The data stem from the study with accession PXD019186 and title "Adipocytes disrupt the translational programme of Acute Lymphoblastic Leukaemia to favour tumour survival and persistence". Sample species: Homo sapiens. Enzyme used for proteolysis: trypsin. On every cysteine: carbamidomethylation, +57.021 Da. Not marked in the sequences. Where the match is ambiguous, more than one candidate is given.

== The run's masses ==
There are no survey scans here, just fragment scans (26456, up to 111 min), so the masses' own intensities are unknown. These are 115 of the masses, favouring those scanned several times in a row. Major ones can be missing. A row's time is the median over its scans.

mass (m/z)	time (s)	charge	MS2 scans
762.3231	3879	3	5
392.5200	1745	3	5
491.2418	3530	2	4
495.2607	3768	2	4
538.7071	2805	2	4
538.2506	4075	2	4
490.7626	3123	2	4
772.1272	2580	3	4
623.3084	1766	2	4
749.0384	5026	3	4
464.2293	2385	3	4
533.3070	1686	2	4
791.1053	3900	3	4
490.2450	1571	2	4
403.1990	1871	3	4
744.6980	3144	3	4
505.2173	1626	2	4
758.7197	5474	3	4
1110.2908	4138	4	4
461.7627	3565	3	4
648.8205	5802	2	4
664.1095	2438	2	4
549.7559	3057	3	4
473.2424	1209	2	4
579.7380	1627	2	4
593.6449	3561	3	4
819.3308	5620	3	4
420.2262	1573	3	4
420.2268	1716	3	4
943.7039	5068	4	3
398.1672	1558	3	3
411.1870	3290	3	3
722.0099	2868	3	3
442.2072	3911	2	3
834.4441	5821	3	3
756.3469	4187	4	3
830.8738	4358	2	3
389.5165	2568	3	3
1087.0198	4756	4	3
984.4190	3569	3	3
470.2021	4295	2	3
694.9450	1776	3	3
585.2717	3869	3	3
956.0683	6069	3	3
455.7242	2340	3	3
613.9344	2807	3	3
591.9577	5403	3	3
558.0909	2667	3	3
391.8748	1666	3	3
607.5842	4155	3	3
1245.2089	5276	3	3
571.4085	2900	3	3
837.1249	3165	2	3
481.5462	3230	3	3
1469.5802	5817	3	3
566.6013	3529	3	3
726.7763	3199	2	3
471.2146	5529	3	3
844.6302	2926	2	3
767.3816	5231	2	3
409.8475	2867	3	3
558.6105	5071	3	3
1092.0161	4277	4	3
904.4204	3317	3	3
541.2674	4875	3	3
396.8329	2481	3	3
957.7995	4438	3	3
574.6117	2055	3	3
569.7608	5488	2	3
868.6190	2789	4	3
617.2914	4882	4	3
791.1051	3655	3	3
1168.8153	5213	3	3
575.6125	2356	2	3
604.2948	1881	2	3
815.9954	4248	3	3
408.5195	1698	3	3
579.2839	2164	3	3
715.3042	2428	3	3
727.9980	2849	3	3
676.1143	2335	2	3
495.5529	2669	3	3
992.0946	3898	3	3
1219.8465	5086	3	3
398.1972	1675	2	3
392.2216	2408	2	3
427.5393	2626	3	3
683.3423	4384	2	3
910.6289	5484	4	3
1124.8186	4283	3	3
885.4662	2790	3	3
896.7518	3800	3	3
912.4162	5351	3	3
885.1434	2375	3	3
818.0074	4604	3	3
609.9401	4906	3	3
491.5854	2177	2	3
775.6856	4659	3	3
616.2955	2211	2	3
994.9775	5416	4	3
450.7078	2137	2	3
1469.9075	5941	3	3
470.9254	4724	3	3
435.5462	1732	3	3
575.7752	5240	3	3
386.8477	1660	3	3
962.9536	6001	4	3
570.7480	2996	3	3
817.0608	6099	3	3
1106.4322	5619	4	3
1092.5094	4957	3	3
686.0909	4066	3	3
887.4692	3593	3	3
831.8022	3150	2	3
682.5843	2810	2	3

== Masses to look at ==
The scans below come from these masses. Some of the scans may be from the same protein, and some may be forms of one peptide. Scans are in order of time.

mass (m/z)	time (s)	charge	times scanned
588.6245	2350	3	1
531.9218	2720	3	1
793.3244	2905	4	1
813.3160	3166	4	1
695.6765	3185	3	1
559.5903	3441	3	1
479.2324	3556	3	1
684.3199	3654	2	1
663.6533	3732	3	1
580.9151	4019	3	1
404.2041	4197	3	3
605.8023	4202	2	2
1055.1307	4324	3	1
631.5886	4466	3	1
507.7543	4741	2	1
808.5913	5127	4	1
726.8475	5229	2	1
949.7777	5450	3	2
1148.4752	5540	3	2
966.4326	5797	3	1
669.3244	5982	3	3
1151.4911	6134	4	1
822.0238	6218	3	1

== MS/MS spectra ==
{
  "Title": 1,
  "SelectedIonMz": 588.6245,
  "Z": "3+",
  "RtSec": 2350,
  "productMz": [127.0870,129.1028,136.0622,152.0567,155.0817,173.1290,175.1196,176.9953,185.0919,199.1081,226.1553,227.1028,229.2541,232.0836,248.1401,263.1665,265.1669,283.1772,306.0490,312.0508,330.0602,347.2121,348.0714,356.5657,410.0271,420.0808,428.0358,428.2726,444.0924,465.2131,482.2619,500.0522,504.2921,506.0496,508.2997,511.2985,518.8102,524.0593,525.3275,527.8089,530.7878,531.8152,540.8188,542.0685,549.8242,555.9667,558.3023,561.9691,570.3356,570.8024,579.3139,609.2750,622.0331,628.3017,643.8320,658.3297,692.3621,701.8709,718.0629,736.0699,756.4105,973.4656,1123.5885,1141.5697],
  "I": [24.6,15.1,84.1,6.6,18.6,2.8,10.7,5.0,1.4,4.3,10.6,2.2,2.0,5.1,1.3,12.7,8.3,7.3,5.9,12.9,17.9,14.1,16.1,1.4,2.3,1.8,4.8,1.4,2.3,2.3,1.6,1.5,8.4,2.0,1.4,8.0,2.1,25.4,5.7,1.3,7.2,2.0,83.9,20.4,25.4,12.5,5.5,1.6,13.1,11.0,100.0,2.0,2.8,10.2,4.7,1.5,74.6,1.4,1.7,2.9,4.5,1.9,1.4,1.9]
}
Rank 1: GPKPEPPGSGS(ph)PAPPRR (confidence 0.75); or GPKPEPPGS(ph)GSPAPPRR (confidence 0.20)
Localization is not certain.
Source protein: G patch domain-containing protein 8 (GPATCH8, Q9UKJ3)
Assigned peaks (best match):
m/z 127.0870: a2
m/z 155.0817: b2
m/z 175.1196: y1
m/z 199.1081: int. PE-28
m/z 226.1553: int. PK
m/z 227.1028: int. PE
m/z 263.1665: y4^2
m/z 265.1669: b3-18
m/z 283.1772: b3
m/z 347.2121: y6^2
m/z 428.2726: y3
m/z 482.2619: y10-98^2
m/z 508.2997: y4-17
m/z 525.3275: y4
m/z 530.7878: y11-98^2
m/z 555.9667: precursor-98^3
m/z 579.3139: y12-98^2
m/z 628.3017: y12^2
m/z 643.8320: y13-98^2
m/z 692.3621: y14-98^2
m/z 756.4105: y15-98^2
m/z 1141.5697: b13-98

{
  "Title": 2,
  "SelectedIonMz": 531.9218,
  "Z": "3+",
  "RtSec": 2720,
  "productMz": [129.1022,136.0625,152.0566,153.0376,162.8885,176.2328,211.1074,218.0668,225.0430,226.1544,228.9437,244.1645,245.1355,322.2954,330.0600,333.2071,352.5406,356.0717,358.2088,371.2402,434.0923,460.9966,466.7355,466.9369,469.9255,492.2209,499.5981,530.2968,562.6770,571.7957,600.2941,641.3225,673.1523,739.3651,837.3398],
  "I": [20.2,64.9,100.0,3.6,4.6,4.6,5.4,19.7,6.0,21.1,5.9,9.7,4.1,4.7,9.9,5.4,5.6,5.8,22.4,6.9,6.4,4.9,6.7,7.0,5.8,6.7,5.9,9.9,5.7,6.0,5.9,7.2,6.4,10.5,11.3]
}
Rank 1: KPS(ph)VSEEVQATPNK (confidence 0.65); or KPSVS(ph)EEVQATPNK (confidence 0.25)
Localization is not certain.
Source protein: G patch domain-containing protein 8 (GPATCH8, Q9UKJ3)
Assigned peaks (best match):
m/z 129.1022: y1-18
m/z 226.1544: b2
m/z 358.2088: y3
m/z 492.2209: b4
m/z 530.2968: y5
m/z 641.3225: y6-17
m/z 739.3651: b7-98
m/z 837.3398: b7

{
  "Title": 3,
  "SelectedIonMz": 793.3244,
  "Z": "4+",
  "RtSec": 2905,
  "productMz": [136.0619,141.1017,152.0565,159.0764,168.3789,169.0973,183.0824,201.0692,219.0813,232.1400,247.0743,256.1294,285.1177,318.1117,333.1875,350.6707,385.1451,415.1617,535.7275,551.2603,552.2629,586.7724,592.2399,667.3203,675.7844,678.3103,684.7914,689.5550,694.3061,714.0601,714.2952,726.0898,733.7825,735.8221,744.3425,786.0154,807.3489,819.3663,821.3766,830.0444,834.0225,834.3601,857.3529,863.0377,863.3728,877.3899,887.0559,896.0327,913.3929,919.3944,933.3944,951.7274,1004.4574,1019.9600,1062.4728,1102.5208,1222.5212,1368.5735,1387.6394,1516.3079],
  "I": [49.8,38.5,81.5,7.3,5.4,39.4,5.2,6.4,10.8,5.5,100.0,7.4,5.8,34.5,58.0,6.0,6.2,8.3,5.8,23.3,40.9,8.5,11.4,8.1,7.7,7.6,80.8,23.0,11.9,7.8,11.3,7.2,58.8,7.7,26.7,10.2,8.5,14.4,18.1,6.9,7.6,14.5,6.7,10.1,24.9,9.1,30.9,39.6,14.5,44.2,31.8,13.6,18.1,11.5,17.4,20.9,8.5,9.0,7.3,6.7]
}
Rank 1: MDAPASGSACSGLNKQEPGGSHGS(ph)ETEDTGR (confidence 0.85); or other (confidence 0.15)
Source protein: G patch domain-containing protein 8 (GPATCH8, Q9UKJ3)
Assigned peaks:
m/z 219.0813: a2
m/z 232.1400: y2
m/z 247.0743: b2
m/z 256.1294: int. PAS
m/z 318.1117: b3
m/z 333.1875: y3
m/z 415.1617: b4
m/z 535.7275: y10-98^2
m/z 678.3103: y6
m/z 684.7914: y14-98^2
m/z 733.7825: y14^2
m/z 807.3489: y7
m/z 877.3899: y17-98^2
m/z 933.3944: y9-98
m/z 951.7274: y28^3
m/z 1368.5735: y14-98

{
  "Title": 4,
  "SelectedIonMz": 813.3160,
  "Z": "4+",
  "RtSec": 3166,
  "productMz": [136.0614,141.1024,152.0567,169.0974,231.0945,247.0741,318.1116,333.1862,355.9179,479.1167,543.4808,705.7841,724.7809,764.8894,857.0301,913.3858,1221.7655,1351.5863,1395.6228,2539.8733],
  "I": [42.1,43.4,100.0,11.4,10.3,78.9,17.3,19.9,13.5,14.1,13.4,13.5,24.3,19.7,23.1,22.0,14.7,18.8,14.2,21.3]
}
Rank 1: MDAPASGSACSGLNKQEPGGS(ph)HGS(ph)ETEDTGR (confidence 0.20); or MDAPASGSACSGLNKQEPGGS(ph)HGSET(ph)EDTGR (confidence 0.15); or MDAPASGSACSGLNKQEPGGSHGS(ph)ET(ph)EDTGR (confidence 0.10); or other (confidence 0.55)
Localization is not certain.
Source protein: G patch domain-containing protein 8 (GPATCH8, Q9UKJ3), if the peptide is right
Assigned peaks (best match):
m/z 247.0741: b2
m/z 318.1116: b3
m/z 333.1862: y3
m/z 724.7809: y14-98^2

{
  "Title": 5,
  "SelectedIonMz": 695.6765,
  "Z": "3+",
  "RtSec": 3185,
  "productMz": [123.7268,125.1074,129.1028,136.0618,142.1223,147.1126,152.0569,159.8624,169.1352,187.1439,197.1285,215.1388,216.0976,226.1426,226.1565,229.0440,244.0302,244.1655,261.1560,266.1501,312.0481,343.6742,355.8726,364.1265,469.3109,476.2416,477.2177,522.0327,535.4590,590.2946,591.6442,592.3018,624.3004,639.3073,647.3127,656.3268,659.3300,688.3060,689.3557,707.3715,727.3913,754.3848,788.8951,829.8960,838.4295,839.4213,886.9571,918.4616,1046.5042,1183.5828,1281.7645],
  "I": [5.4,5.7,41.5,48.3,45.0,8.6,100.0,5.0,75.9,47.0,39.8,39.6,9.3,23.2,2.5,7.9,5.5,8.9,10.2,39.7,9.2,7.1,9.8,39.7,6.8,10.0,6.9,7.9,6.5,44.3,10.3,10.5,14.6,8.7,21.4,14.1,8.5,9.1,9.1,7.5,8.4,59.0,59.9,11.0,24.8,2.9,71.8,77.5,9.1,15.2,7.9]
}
Rank 1: LTPVS(ph)PVQHQGATVNNTNK (confidence 0.99)
Source protein: DNA-binding protein RFX7 (RFX7, Q2KHR2)
Assigned peaks:
m/z 129.1028: y1-18
m/z 147.1126: y1
m/z 187.1439: a2
m/z 197.1285: b2-18
m/z 215.1388: b2
m/z 216.0976: int. NT
m/z 261.1560: y2
m/z 364.1265: int. PVS(ph)
m/z 476.2416: y4
m/z 590.2946: y5
m/z 592.3018: y11^2
m/z 624.3004: y17^3
m/z 639.3073: b12-18^2
m/z 647.3127: y12-18^2
m/z 656.3268: y12^2
m/z 688.3060: int. PVS(ph)PVQ
m/z 689.3557: y6
m/z 754.3848: y14^2
m/z 788.8951: y15-98^2
m/z 838.4295: y16-98^2
m/z 886.9571: y17-98^2
m/z 918.4616: y9
m/z 1183.5828: y11

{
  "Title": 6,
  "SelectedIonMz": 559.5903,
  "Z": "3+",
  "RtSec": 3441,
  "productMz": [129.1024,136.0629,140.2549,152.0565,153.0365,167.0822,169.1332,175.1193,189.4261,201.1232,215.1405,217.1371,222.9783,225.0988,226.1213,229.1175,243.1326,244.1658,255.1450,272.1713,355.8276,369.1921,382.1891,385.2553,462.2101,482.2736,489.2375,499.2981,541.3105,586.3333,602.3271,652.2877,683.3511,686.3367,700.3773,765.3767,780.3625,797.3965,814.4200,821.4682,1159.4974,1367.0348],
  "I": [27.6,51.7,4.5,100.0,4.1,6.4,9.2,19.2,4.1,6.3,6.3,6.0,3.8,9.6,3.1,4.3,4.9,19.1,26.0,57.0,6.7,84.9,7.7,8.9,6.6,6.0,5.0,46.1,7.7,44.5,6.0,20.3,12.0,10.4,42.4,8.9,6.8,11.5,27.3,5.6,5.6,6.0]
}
Rank 1: LMHSNS(ph)LNNSNIPR (confidence 0.50); or LMHS(ph)NSLNNSNIPR (confidence 0.50)
Localization is not certain.
Source protein: 3',5'-cyclic-AMP phosphodiesterase 4A (PDE4A, P27815)
Assigned peaks (best match):
m/z 175.1193: y1
m/z 217.1371: a2
m/z 225.0988: int. HS
m/z 255.1450: y2-17
m/z 272.1713: y2
m/z 382.1891: b3
m/z 385.2553: y3
m/z 482.2736: y4-17
m/z 499.2981: y4
m/z 586.3333: y5
m/z 652.2877: b6-98
m/z 683.3511: y6-17
m/z 700.3773: y6
m/z 765.3767: b7-98
m/z 797.3965: y7-17
m/z 814.4200: y7

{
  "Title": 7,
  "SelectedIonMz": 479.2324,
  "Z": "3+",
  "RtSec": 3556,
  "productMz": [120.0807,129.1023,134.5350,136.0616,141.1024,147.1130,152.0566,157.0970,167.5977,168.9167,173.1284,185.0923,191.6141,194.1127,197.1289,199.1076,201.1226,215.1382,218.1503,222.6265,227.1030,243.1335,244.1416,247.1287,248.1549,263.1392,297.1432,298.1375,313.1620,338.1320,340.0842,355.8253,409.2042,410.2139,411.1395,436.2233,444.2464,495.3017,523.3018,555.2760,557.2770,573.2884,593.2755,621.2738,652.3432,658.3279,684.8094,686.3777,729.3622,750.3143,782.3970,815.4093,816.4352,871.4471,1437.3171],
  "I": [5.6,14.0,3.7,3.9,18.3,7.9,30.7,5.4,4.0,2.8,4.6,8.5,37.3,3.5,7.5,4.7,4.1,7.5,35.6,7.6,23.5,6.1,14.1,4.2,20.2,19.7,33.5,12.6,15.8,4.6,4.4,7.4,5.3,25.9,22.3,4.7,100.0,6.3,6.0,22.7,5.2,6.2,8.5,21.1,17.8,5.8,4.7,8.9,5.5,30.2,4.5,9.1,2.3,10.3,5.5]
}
Rank 1: SRS(ph)PLELEPEAK (confidence 0.98)
Source protein: DNA damage-binding protein 2 (DDB2, Q92466)
Assigned peaks:
m/z 129.1023: y1-18
m/z 147.1130: y1
m/z 199.1076: int. EP-28
m/z 201.1226: y2-17
m/z 215.1382: int. LE-28
m/z 218.1503: y2
m/z 222.6265: y4^2
m/z 227.1030: int. EP
m/z 243.1335: int. LE
m/z 244.1416: b2
m/z 298.1375: int. PEA
m/z 313.1620: b3-98
m/z 410.2139: b4-98
m/z 411.1395: b3
m/z 444.2464: y4
m/z 523.3018: b5-98
m/z 555.2760: y5-18
m/z 573.2884: y5
m/z 621.2738: b5
m/z 652.3432: b6-98
m/z 686.3777: y6
m/z 750.3143: b6
m/z 815.4093: y7

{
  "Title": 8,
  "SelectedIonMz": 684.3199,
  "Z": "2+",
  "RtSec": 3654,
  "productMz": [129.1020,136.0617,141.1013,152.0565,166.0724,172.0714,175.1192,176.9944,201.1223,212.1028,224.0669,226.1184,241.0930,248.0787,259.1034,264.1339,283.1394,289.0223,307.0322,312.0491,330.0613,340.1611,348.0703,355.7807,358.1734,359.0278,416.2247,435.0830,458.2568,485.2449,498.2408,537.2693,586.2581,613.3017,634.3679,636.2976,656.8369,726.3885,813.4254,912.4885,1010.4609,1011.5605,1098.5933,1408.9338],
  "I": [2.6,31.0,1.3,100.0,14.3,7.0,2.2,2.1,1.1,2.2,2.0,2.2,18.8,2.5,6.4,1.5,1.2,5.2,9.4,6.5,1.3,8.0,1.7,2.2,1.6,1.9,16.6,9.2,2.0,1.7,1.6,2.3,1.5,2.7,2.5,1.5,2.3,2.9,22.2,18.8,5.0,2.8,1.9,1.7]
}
Rank 1: NGSVVSLQS(ph)PGSR (confidence 0.99)
Source protein: DNA-binding protein RFX7 (RFX7, Q2KHR2)
Assigned peaks:
m/z 172.0714: b2
m/z 175.1192: y1
m/z 241.0930: b3-18
m/z 259.1034: b3
m/z 340.1611: b4-18
m/z 358.1734: b4
m/z 416.2247: y4
m/z 485.2449: y5-98
m/z 613.3017: y6-98
m/z 726.3885: y7-98
m/z 813.4254: y8-98
m/z 912.4885: y9-98
m/z 1010.4609: y9
m/z 1011.5605: y10-98
m/z 1098.5933: y11-98

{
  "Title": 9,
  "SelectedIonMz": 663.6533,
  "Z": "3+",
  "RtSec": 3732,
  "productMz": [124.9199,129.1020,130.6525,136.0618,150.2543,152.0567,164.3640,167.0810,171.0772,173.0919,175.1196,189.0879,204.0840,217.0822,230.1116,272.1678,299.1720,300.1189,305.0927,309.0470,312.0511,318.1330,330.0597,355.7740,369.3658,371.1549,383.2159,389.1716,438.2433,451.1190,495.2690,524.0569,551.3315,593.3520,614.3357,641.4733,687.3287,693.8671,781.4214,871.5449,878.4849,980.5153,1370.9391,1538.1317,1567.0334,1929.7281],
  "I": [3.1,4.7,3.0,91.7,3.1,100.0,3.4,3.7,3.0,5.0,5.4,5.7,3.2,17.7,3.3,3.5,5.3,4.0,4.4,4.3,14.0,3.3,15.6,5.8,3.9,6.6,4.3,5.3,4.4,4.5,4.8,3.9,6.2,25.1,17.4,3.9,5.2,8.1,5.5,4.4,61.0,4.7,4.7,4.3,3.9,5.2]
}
Rank 1: TDTAVQATGS(ph)VPSTPIAHR (confidence 0.60); or TDTAVQAT(ph)GSVPSTPIAHR (confidence 0.35)
Localization is not certain.
Source protein: Nuclear distribution protein nudE homolog 1 (NDE1, Q9NXR1)
Assigned peaks (best match):
m/z 175.1196: y1
m/z 189.0879: a2
m/z 217.0822: b2
m/z 230.1116: int. ATG
m/z 299.1720: int. AVQ
m/z 300.1189: b3-18
m/z 318.1330: b3
m/z 371.1549: b4-18
m/z 383.2159: y3
m/z 389.1716: b4
m/z 593.3520: y5
m/z 687.3287: b7
m/z 781.4214: y7
m/z 878.4849: y8

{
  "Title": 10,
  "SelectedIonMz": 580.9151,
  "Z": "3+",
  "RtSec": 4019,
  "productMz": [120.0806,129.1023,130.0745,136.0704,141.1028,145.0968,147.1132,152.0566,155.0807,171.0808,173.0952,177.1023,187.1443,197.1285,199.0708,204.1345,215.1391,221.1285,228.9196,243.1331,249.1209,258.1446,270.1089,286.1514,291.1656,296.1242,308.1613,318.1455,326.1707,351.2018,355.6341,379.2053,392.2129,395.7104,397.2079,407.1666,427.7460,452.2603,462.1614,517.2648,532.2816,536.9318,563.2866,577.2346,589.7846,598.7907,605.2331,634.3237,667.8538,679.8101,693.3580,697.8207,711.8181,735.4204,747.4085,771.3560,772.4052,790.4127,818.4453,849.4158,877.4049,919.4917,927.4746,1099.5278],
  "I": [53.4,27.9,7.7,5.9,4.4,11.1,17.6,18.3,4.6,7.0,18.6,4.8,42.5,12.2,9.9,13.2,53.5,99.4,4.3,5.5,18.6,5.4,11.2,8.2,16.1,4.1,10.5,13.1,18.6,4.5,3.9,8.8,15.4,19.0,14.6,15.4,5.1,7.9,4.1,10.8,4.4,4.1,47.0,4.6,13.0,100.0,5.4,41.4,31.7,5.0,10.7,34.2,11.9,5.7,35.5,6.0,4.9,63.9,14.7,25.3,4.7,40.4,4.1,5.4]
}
Rank 1: TFS(ph)EPGDHPGMLTSGK (confidence 0.99)
Source protein: Uridine-cytidine kinase 1 (UCK1, Q9HA47)
Assigned peaks:
m/z 120.0806: immonium F
m/z 129.1023: y1-18
m/z 147.1132: y1
m/z 155.0807: int. PG
m/z 187.1443: int. LT-28
m/z 197.1285: int. LT-18
m/z 204.1345: y2
m/z 215.1391: int. LT
m/z 221.1285: a2
m/z 249.1209: b2
m/z 270.1089: int. PGD
m/z 291.1656: y3
m/z 318.1455: b3-98
m/z 392.2129: y4
m/z 395.7104: y8^2
m/z 407.1666: int. PGDH
m/z 589.7846: y12-18^2
m/z 598.7907: y12^2
m/z 693.3580: y7
m/z 697.8207: y14-98^2
m/z 771.3560: y15-98^2
m/z 772.4052: y8-18
m/z 790.4127: y8
m/z 927.4746: y9
m/z 1099.5278: y11

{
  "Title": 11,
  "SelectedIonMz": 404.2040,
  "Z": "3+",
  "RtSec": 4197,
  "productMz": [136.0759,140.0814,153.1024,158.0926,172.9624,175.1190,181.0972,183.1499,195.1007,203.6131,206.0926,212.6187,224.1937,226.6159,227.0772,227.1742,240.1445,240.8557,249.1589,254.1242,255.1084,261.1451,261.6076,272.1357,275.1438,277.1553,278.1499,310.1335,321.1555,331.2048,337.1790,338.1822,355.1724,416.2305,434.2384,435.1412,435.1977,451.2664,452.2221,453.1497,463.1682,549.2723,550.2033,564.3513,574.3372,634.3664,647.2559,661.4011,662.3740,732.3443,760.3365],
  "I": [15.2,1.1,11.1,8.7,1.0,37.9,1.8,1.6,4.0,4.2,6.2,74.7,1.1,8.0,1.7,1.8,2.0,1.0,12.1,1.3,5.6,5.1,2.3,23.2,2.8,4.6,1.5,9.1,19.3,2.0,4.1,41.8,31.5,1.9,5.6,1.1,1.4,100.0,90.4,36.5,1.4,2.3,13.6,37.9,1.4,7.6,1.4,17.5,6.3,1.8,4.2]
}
Rank 1: DRT(ph)PPLLYR (confidence 0.99)
Source protein: RNA-binding protein 15 (RBM15, Q96T37)
Assigned peaks:
m/z 136.0759: immonium Y
m/z 158.0926: y1-17
m/z 175.1190: y1
m/z 226.6159: b4-98^2
m/z 227.0772: b3^2
m/z 227.1742: int. LL
m/z 249.1589: int. LY-28
m/z 254.1242: b2-18
m/z 255.1084: b2-17
m/z 272.1357: b2
m/z 275.1438: b5-98^2
m/z 277.1553: int. LY
m/z 321.1555: y2-17
m/z 331.2048: y5^2
m/z 338.1822: y2
m/z 355.1724: b3-98
m/z 434.2384: y3-17
m/z 435.1412: b3-18
m/z 451.2664: y3
m/z 452.2221: b4-98
m/z 453.1497: b3
m/z 549.2723: b5-98
m/z 550.2033: b4
m/z 564.3513: y4
m/z 647.2559: b5
m/z 661.4011: y5
m/z 732.3443: a6
m/z 760.3365: b6

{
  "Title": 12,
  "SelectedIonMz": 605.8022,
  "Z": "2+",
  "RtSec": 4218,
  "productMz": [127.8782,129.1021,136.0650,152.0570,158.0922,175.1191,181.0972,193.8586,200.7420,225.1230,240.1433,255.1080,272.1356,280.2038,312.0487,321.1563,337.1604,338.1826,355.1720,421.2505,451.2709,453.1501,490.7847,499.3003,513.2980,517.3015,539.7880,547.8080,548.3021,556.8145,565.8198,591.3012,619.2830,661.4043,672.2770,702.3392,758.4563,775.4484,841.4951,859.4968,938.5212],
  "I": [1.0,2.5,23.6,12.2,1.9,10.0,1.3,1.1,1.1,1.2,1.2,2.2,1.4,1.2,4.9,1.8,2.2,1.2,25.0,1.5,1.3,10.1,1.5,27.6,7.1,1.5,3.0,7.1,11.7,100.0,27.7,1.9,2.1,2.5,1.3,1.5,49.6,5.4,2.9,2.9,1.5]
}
The same neutral mass as scan 11, at another charge and at about the same time. Shared peaks include scan 11's b2, b3, y1, y2, y3 and y5.
Rank 1: DRT(ph)PPLLYR (confidence 0.99)
Source protein: RNA-binding protein 15 (RBM15, Q96T37)
Assigned peaks:
m/z 158.0922: y1-17
m/z 175.1191: y1
m/z 255.1080: b2-17
m/z 272.1356: b2
m/z 321.1563: y2-17
m/z 338.1826: y2
m/z 355.1720: b3-98
m/z 421.2505: y7-98^2
m/z 451.2709: y3
m/z 453.1501: b3
m/z 499.3003: y8-98^2
m/z 556.8145: precursor-98^2
m/z 661.4043: y5
m/z 758.4563: y6
m/z 775.4484: b7-98
m/z 841.4951: y7-98

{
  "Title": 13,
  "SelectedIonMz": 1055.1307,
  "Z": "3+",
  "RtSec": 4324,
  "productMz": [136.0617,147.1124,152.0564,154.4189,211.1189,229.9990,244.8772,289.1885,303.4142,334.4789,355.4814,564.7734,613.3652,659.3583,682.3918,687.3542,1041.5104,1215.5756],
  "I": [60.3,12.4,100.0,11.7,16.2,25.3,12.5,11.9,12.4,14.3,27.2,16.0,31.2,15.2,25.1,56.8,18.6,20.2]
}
Rank 1: ARPSQFPEQSSS(ph)AQQN(deam)GS(ph)VSDISPVQAAK picked at isotope +1 (confidence 0.25); or ARPSQFPEQSSSAQQNGS(ph)VSDIS(ph)PVQAAK picked at isotope +2 (confidence 0.20); or ARPSQFPEQSSSAQQNGSVS(ph)DIS(ph)PVQAAK picked at isotope +2 (confidence 0.20); or ARPSQFPEQSSS(ph)AQQNGSVSDIS(ph)PVQAAK picked at isotope +2 (confidence 0.10); or other (confidence 0.25)
Source protein: Kinesin-like protein KIF2A (KIF2A, O00139), if the peptide is right
Assigned peaks (best match):
m/z 147.1124: y1
m/z 211.1189: b2-17
m/z 289.1885: y3
m/z 564.7734: b10^2
m/z 613.3652: y6
m/z 659.3583: a6
m/z 682.3918: y7-18
m/z 687.3542: b6
m/z 1041.5104: b9
m/z 1215.5756: b11

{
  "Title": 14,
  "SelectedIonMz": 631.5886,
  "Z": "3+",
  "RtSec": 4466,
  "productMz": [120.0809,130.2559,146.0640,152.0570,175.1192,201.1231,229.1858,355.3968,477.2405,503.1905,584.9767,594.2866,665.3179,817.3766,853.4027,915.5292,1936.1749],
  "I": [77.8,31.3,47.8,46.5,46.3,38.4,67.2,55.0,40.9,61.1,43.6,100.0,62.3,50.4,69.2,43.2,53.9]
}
Rank 1: (ac)-MNNTAAS(ph)PMSTATSSSGR (confidence 0.90)
Source protein: Transcription initiation protein SPT3 homolog (SUPT3H, O75486)
Assigned peaks:
m/z 146.0640: a1
m/z 175.1192: y1
m/z 503.1905: b4
m/z 594.2866: y6
m/z 665.3179: y7
m/z 853.4027: y9

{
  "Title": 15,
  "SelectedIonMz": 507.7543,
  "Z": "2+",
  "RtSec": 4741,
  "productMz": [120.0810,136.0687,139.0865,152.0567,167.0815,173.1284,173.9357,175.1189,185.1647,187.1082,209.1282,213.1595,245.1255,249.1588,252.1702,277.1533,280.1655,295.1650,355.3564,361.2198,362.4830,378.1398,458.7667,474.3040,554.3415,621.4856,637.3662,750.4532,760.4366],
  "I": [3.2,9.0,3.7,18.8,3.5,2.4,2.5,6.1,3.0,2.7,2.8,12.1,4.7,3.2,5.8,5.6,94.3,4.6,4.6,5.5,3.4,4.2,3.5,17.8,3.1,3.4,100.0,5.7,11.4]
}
Rank 1: S(ph)PLYLVSR (confidence 0.99)
Source protein: Protein ELYS (AHCTF1, Q8WYP5)
Assigned peaks:
m/z 167.0815: b2-98
m/z 175.1189: y1
m/z 185.1647: int. LV-28
m/z 187.1082: int. VS
m/z 213.1595: int. LV
m/z 245.1255: y2-17
m/z 249.1588: int. LY-28
m/z 277.1533: int. LY
m/z 280.1655: b3-98
m/z 361.2198: y3
m/z 378.1398: b3
m/z 458.7667: precursor-98^2
m/z 474.3040: y4
m/z 637.3662: y5
m/z 750.4532: y6

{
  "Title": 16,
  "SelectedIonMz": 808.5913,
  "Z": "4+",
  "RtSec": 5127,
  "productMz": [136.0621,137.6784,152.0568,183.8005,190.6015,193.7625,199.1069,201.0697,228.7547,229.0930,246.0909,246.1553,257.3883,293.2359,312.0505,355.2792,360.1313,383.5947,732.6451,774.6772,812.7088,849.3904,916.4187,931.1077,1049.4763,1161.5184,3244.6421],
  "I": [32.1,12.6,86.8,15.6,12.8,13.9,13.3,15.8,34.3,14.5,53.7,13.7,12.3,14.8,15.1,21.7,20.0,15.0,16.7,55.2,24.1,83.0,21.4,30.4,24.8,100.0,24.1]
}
Rank 1: MNNLQLPQHEAFNDEDEDRLS(ph)EIS(ph)AR (confidence 0.60); or other (confidence 0.40)
Source protein: Nuclear protein MDM1 (MDM1, Q8TC05), if the peptide is right
Assigned peaks:
m/z 246.0909: b2
m/z 246.1553: y2
m/z 360.1313: b3

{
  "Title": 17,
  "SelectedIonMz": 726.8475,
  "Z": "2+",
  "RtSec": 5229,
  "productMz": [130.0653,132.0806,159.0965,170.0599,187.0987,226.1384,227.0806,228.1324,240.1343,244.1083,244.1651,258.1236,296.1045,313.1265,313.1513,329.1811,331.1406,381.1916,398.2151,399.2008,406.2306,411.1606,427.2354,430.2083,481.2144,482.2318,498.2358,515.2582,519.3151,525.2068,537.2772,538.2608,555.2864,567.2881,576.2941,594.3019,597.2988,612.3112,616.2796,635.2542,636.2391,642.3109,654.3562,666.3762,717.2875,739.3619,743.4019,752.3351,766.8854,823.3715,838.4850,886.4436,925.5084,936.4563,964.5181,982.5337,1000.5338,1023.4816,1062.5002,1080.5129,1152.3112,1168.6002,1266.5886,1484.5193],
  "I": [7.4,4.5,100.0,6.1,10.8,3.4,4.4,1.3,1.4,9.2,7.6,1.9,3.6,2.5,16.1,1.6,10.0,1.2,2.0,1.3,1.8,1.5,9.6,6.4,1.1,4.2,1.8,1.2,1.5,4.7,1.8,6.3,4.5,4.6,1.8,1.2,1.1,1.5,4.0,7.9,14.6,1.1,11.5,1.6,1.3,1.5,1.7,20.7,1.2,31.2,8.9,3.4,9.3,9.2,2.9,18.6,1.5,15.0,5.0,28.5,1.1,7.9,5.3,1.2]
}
Rank 1: SVWGSLAVQNS(ph)PK (confidence 0.99)
Source protein: Negative elongation factor E (NELFE, P18615)
Assigned peaks:
m/z 228.1324: int. VQ
m/z 244.1083: int. WG
m/z 244.1651: y2
m/z 329.1811: int. GSLA
m/z 331.1406: int. WGS
m/z 411.1606: y3
m/z 430.2083: b4
m/z 525.2068: y4
m/z 555.2864: y5-98
m/z 612.3112: b6-18
m/z 635.2542: y5-18
m/z 636.2391: y5-17
m/z 654.3562: y6-98
m/z 752.3351: y6
m/z 823.3715: y7
m/z 838.4850: y8-98
m/z 925.5084: y9-98
m/z 936.4563: y8
m/z 982.5337: y10-98
m/z 1023.4816: y9
m/z 1062.5002: y10-18
m/z 1080.5129: y10
m/z 1266.5886: y11

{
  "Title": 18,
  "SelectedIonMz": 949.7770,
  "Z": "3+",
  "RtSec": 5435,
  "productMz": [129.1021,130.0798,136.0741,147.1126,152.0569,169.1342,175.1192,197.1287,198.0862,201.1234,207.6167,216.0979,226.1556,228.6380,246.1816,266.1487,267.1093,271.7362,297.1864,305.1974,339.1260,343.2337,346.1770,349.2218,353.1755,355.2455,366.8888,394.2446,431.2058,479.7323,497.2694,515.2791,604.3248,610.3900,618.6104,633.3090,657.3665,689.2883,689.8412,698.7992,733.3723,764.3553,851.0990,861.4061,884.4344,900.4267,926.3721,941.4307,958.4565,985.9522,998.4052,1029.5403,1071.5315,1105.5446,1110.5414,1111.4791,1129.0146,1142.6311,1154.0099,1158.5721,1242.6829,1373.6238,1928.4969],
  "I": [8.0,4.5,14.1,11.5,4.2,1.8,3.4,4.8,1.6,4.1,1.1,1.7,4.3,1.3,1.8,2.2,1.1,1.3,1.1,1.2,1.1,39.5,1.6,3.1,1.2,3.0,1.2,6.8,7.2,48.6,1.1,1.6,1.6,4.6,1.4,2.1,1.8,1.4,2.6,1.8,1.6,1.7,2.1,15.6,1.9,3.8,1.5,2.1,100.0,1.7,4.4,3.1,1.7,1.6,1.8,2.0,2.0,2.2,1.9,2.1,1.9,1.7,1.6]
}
Rank 1: LSYPPHSVS(ph)PTDINTSLPPMSSFHR (confidence 0.60); or LSYPPHS(ph)VSPTDINTSLPPMSSFHR (confidence 0.20); or other (confidence 0.20)
Localization is not certain.
Source protein: Transcription factor 12 (TCF12, Q99081), if the peptide is right
Assigned peaks (best match):
m/z 136.0741: immonium Y
m/z 175.1192: y1
m/z 198.0862: int. NT-18
m/z 201.1234: b2
m/z 216.0979: int. NT
m/z 346.1770: b3-18
m/z 431.2058: y7^2
m/z 479.7323: y8^2
m/z 633.3090: y5
m/z 764.3553: y6
m/z 861.4061: y7
m/z 941.4307: y8-17
m/z 958.4565: y8
m/z 1071.5315: y9
m/z 1158.5721: y10

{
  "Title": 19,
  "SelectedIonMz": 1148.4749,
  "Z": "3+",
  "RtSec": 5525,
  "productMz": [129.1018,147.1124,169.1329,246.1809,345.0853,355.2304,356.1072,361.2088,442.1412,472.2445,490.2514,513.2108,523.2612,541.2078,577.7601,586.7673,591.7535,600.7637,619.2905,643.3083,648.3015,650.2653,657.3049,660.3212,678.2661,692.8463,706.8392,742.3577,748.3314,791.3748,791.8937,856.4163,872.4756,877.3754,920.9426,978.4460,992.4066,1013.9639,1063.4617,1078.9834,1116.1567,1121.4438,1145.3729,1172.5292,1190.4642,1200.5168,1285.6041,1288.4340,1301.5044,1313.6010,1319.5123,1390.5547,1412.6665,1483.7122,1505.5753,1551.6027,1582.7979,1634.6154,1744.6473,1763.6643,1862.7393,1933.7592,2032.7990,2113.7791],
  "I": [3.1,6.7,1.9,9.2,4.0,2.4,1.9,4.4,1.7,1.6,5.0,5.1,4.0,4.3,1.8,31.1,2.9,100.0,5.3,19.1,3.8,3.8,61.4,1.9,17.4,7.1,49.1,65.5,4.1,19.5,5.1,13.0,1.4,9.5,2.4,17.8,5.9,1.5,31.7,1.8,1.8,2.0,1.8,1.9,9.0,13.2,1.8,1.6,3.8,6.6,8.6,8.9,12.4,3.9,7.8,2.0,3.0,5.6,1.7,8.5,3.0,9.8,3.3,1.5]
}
Rank 1: no reliable match

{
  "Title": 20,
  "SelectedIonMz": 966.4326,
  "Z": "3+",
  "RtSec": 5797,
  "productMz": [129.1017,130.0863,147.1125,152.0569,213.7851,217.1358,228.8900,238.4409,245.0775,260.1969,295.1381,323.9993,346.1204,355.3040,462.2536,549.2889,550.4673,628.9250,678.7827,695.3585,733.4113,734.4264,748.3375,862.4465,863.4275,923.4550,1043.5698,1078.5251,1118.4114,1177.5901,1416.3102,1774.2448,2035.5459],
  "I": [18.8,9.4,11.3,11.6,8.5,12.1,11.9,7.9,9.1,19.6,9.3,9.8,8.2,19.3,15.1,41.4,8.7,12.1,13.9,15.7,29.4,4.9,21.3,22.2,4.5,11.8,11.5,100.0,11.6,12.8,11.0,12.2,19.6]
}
Rank 1: not identified

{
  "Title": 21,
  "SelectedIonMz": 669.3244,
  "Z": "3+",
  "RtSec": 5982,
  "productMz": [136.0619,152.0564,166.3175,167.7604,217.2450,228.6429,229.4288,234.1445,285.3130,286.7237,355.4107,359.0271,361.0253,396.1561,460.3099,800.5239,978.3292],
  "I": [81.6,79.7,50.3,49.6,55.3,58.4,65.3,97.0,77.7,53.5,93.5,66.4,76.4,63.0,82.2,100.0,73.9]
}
Rank 1: SNHS(ph)AQDSAVENLLLLSK (confidence 0.25); or S(ph)NHSAQDSAVENLLLLSK (confidence 0.25); or SNHSAQDS(ph)AVENLLLLSK (confidence 0.05); or other (confidence 0.45)
Localization is not certain.
Source protein: DNA-binding protein Ikaros (IKZF1, Q13422), if the peptide is right
Assigned peaks (best match):
m/z 234.1445: y2
m/z 460.3099: y4
m/z 800.5239: y7
m/z 978.3292: b9

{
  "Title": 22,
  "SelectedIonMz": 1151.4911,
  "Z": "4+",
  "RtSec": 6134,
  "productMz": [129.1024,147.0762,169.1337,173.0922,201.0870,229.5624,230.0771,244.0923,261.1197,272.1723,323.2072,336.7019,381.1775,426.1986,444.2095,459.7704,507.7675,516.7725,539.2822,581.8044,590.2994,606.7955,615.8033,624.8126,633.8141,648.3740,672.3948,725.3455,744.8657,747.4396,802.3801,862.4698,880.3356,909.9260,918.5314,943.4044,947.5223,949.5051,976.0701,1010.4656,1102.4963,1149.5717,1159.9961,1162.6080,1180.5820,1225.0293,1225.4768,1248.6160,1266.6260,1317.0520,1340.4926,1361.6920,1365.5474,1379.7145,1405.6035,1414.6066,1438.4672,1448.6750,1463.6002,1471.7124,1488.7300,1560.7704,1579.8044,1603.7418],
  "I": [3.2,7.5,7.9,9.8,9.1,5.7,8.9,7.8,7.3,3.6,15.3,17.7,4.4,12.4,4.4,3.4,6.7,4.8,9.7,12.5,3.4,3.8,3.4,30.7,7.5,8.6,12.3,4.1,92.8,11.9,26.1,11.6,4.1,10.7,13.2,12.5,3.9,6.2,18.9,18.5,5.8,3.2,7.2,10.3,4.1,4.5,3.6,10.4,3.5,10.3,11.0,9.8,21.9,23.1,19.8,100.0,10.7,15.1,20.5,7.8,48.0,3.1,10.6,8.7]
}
Rank 1: AEPPKPEVVDSTESIPVS(ph)DEDS(ph)DAMVDDPNDEDFVPFRPR (confidence 0.85); or other (confidence 0.15)
Source protein: Zinc finger MYM-type protein 3 (ZMYM3, Q14202)
Assigned peaks:
m/z 173.0922: a2
m/z 201.0870: b2
m/z 230.0771: int. ND
m/z 272.1723: y2
m/z 323.2072: int. PPK
m/z 336.7019: y5^2
m/z 459.7704: y7^2
m/z 581.8044: y9^2
m/z 648.3740: int. PPKPEV
m/z 672.3948: y5
m/z 725.3455: b14-17^2
m/z 744.8657: y12^2
m/z 802.3801: y13^2
m/z 918.5314: y7
m/z 947.5223: b9
m/z 1010.4656: y17^2
m/z 1149.5717: b11
m/z 1159.9961: y20-98^2
m/z 1162.6080: y9
m/z 1365.5474: y23-98^2
m/z 1463.6002: y25-98^2
m/z 1488.7300: y12
m/z 1603.7418: y13

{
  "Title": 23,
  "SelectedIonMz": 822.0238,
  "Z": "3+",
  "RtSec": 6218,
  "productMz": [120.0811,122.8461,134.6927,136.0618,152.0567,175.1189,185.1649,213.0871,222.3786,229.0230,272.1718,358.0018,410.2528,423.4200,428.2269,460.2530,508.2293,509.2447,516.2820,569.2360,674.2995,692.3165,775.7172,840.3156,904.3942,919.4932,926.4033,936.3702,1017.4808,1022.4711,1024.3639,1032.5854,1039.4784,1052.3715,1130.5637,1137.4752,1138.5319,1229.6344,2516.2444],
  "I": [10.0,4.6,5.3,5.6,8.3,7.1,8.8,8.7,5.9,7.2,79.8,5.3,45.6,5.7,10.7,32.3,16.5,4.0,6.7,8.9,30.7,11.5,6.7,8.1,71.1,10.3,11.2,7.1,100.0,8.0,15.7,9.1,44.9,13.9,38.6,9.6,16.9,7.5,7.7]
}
Rank 1: GRLT(ph)PSPDIIVLS(ph)DNEASS(ph)PR (confidence 0.85); or GRLT(ph)PSPDIIVLS(ph)DNEAS(ph)SPR (confidence 0.10)
Localization is not certain.
Source protein: Transcriptional repressor p66-beta (GATAD2B, Q8WXI9)
Assigned peaks (best match):
m/z 175.1189: y1
m/z 213.0871: int. PD
m/z 272.1718: y2
m/z 410.2528: b4-98
m/z 428.2269: y4-98
m/z 460.2530: b9-98^2
m/z 508.2293: b4
m/z 509.2447: b9^2
m/z 569.2360: y10-98^2
m/z 674.2995: b6-18
m/z 692.3165: b6
m/z 904.3942: b8
m/z 919.4932: b9-98
m/z 1017.4808: b9
m/z 1024.3639: y9-98
m/z 1032.5854: b10-98
m/z 1130.5637: b10
m/z 1137.4752: y10-98
m/z 1229.6344: b11

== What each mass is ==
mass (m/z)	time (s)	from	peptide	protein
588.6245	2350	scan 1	GPKPEPPGSGS(ph)PAPPRR (site uncertain)	GPATCH8
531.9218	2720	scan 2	KPS(ph)VSEEVQATPNK (site uncertain)	GPATCH8
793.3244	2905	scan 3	MDAPASGSACSGLNKQEPGGSHGS(ph)ETEDTGR	GPATCH8
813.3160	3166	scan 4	MDAPASGSACSGLNKQEPGGS(ph)HGS(ph)ETEDTGR (only a guess)	GPATCH8, if the peptide is right
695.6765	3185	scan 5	LTPVS(ph)PVQHQGATVNNTNK	RFX7
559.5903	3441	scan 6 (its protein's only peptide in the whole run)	LMHSNS(ph)LNNSNIPR (site uncertain)	PDE4A (rests on one peptide)
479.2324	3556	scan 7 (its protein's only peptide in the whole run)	SRS(ph)PLELEPEAK	DDB2 (rests on one peptide)
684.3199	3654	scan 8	NGSVVSLQS(ph)PGSR	RFX7
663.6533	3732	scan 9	TDTAVQATGS(ph)VPSTPIAHR (site uncertain)	NDE1
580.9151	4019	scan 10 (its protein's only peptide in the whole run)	TFS(ph)EPGDHPGMLTSGK	UCK1 (rests on one peptide)
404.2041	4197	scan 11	DRT(ph)PPLLYR	RBM15
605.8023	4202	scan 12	DRT(ph)PPLLYR	RBM15
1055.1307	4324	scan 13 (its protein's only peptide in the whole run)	ARPSQFPEQSSS(ph)AQQN(deam)GS(ph)VSDISPVQAAK picked at isotope +1 (only a guess)	KIF2A, if the peptide is right (rests on one peptide)
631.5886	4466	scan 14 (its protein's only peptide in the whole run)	(ac)-MNNTAAS(ph)PMSTATSSSGR	SUPT3H (rests on one peptide)
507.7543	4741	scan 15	S(ph)PLYLVSR	AHCTF1
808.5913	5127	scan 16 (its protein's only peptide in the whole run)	MNNLQLPQHEAFNDEDEDRLS(ph)EIS(ph)AR (uncertain)	MDM1, if the peptide is right (rests on one peptide)
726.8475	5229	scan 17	SVWGSLAVQNS(ph)PK	NELFE
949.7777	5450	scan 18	LSYPPHSVS(ph)PTDINTSLPPMSSFHR (uncertain)	TCF12, if the peptide is right
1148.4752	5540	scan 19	unknown	-
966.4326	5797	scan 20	unknown	-
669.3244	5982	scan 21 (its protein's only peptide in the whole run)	SNHS(ph)AQDSAVENLLLLSK (only a guess)	IKZF1, if the peptide is right (rests on one peptide)
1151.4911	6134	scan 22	AEPPKPEVVDSTESIPVS(ph)DEDS(ph)DAMVDDPNDEDFVPFRPR	ZMYM3
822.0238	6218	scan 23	GRLT(ph)PSPDIIVLS(ph)DNEASS(ph)PR (site uncertain)	GATAD2B

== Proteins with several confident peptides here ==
- Scans 1, 2 and 3: 3 peptides of G patch domain-containing protein 8 (GPATCH8, Q9UKJ3). These scans cover residues 630-660, 730-746 and 1105-1118 of its 1502 residues. Scan 4 may belong here too.
- Scans 5 and 8: 2 peptides of DNA-binding protein RFX7 (RFX7, Q2KHR2). These scans cover residues 513-525 and 1121-1139 of its 1460 residues.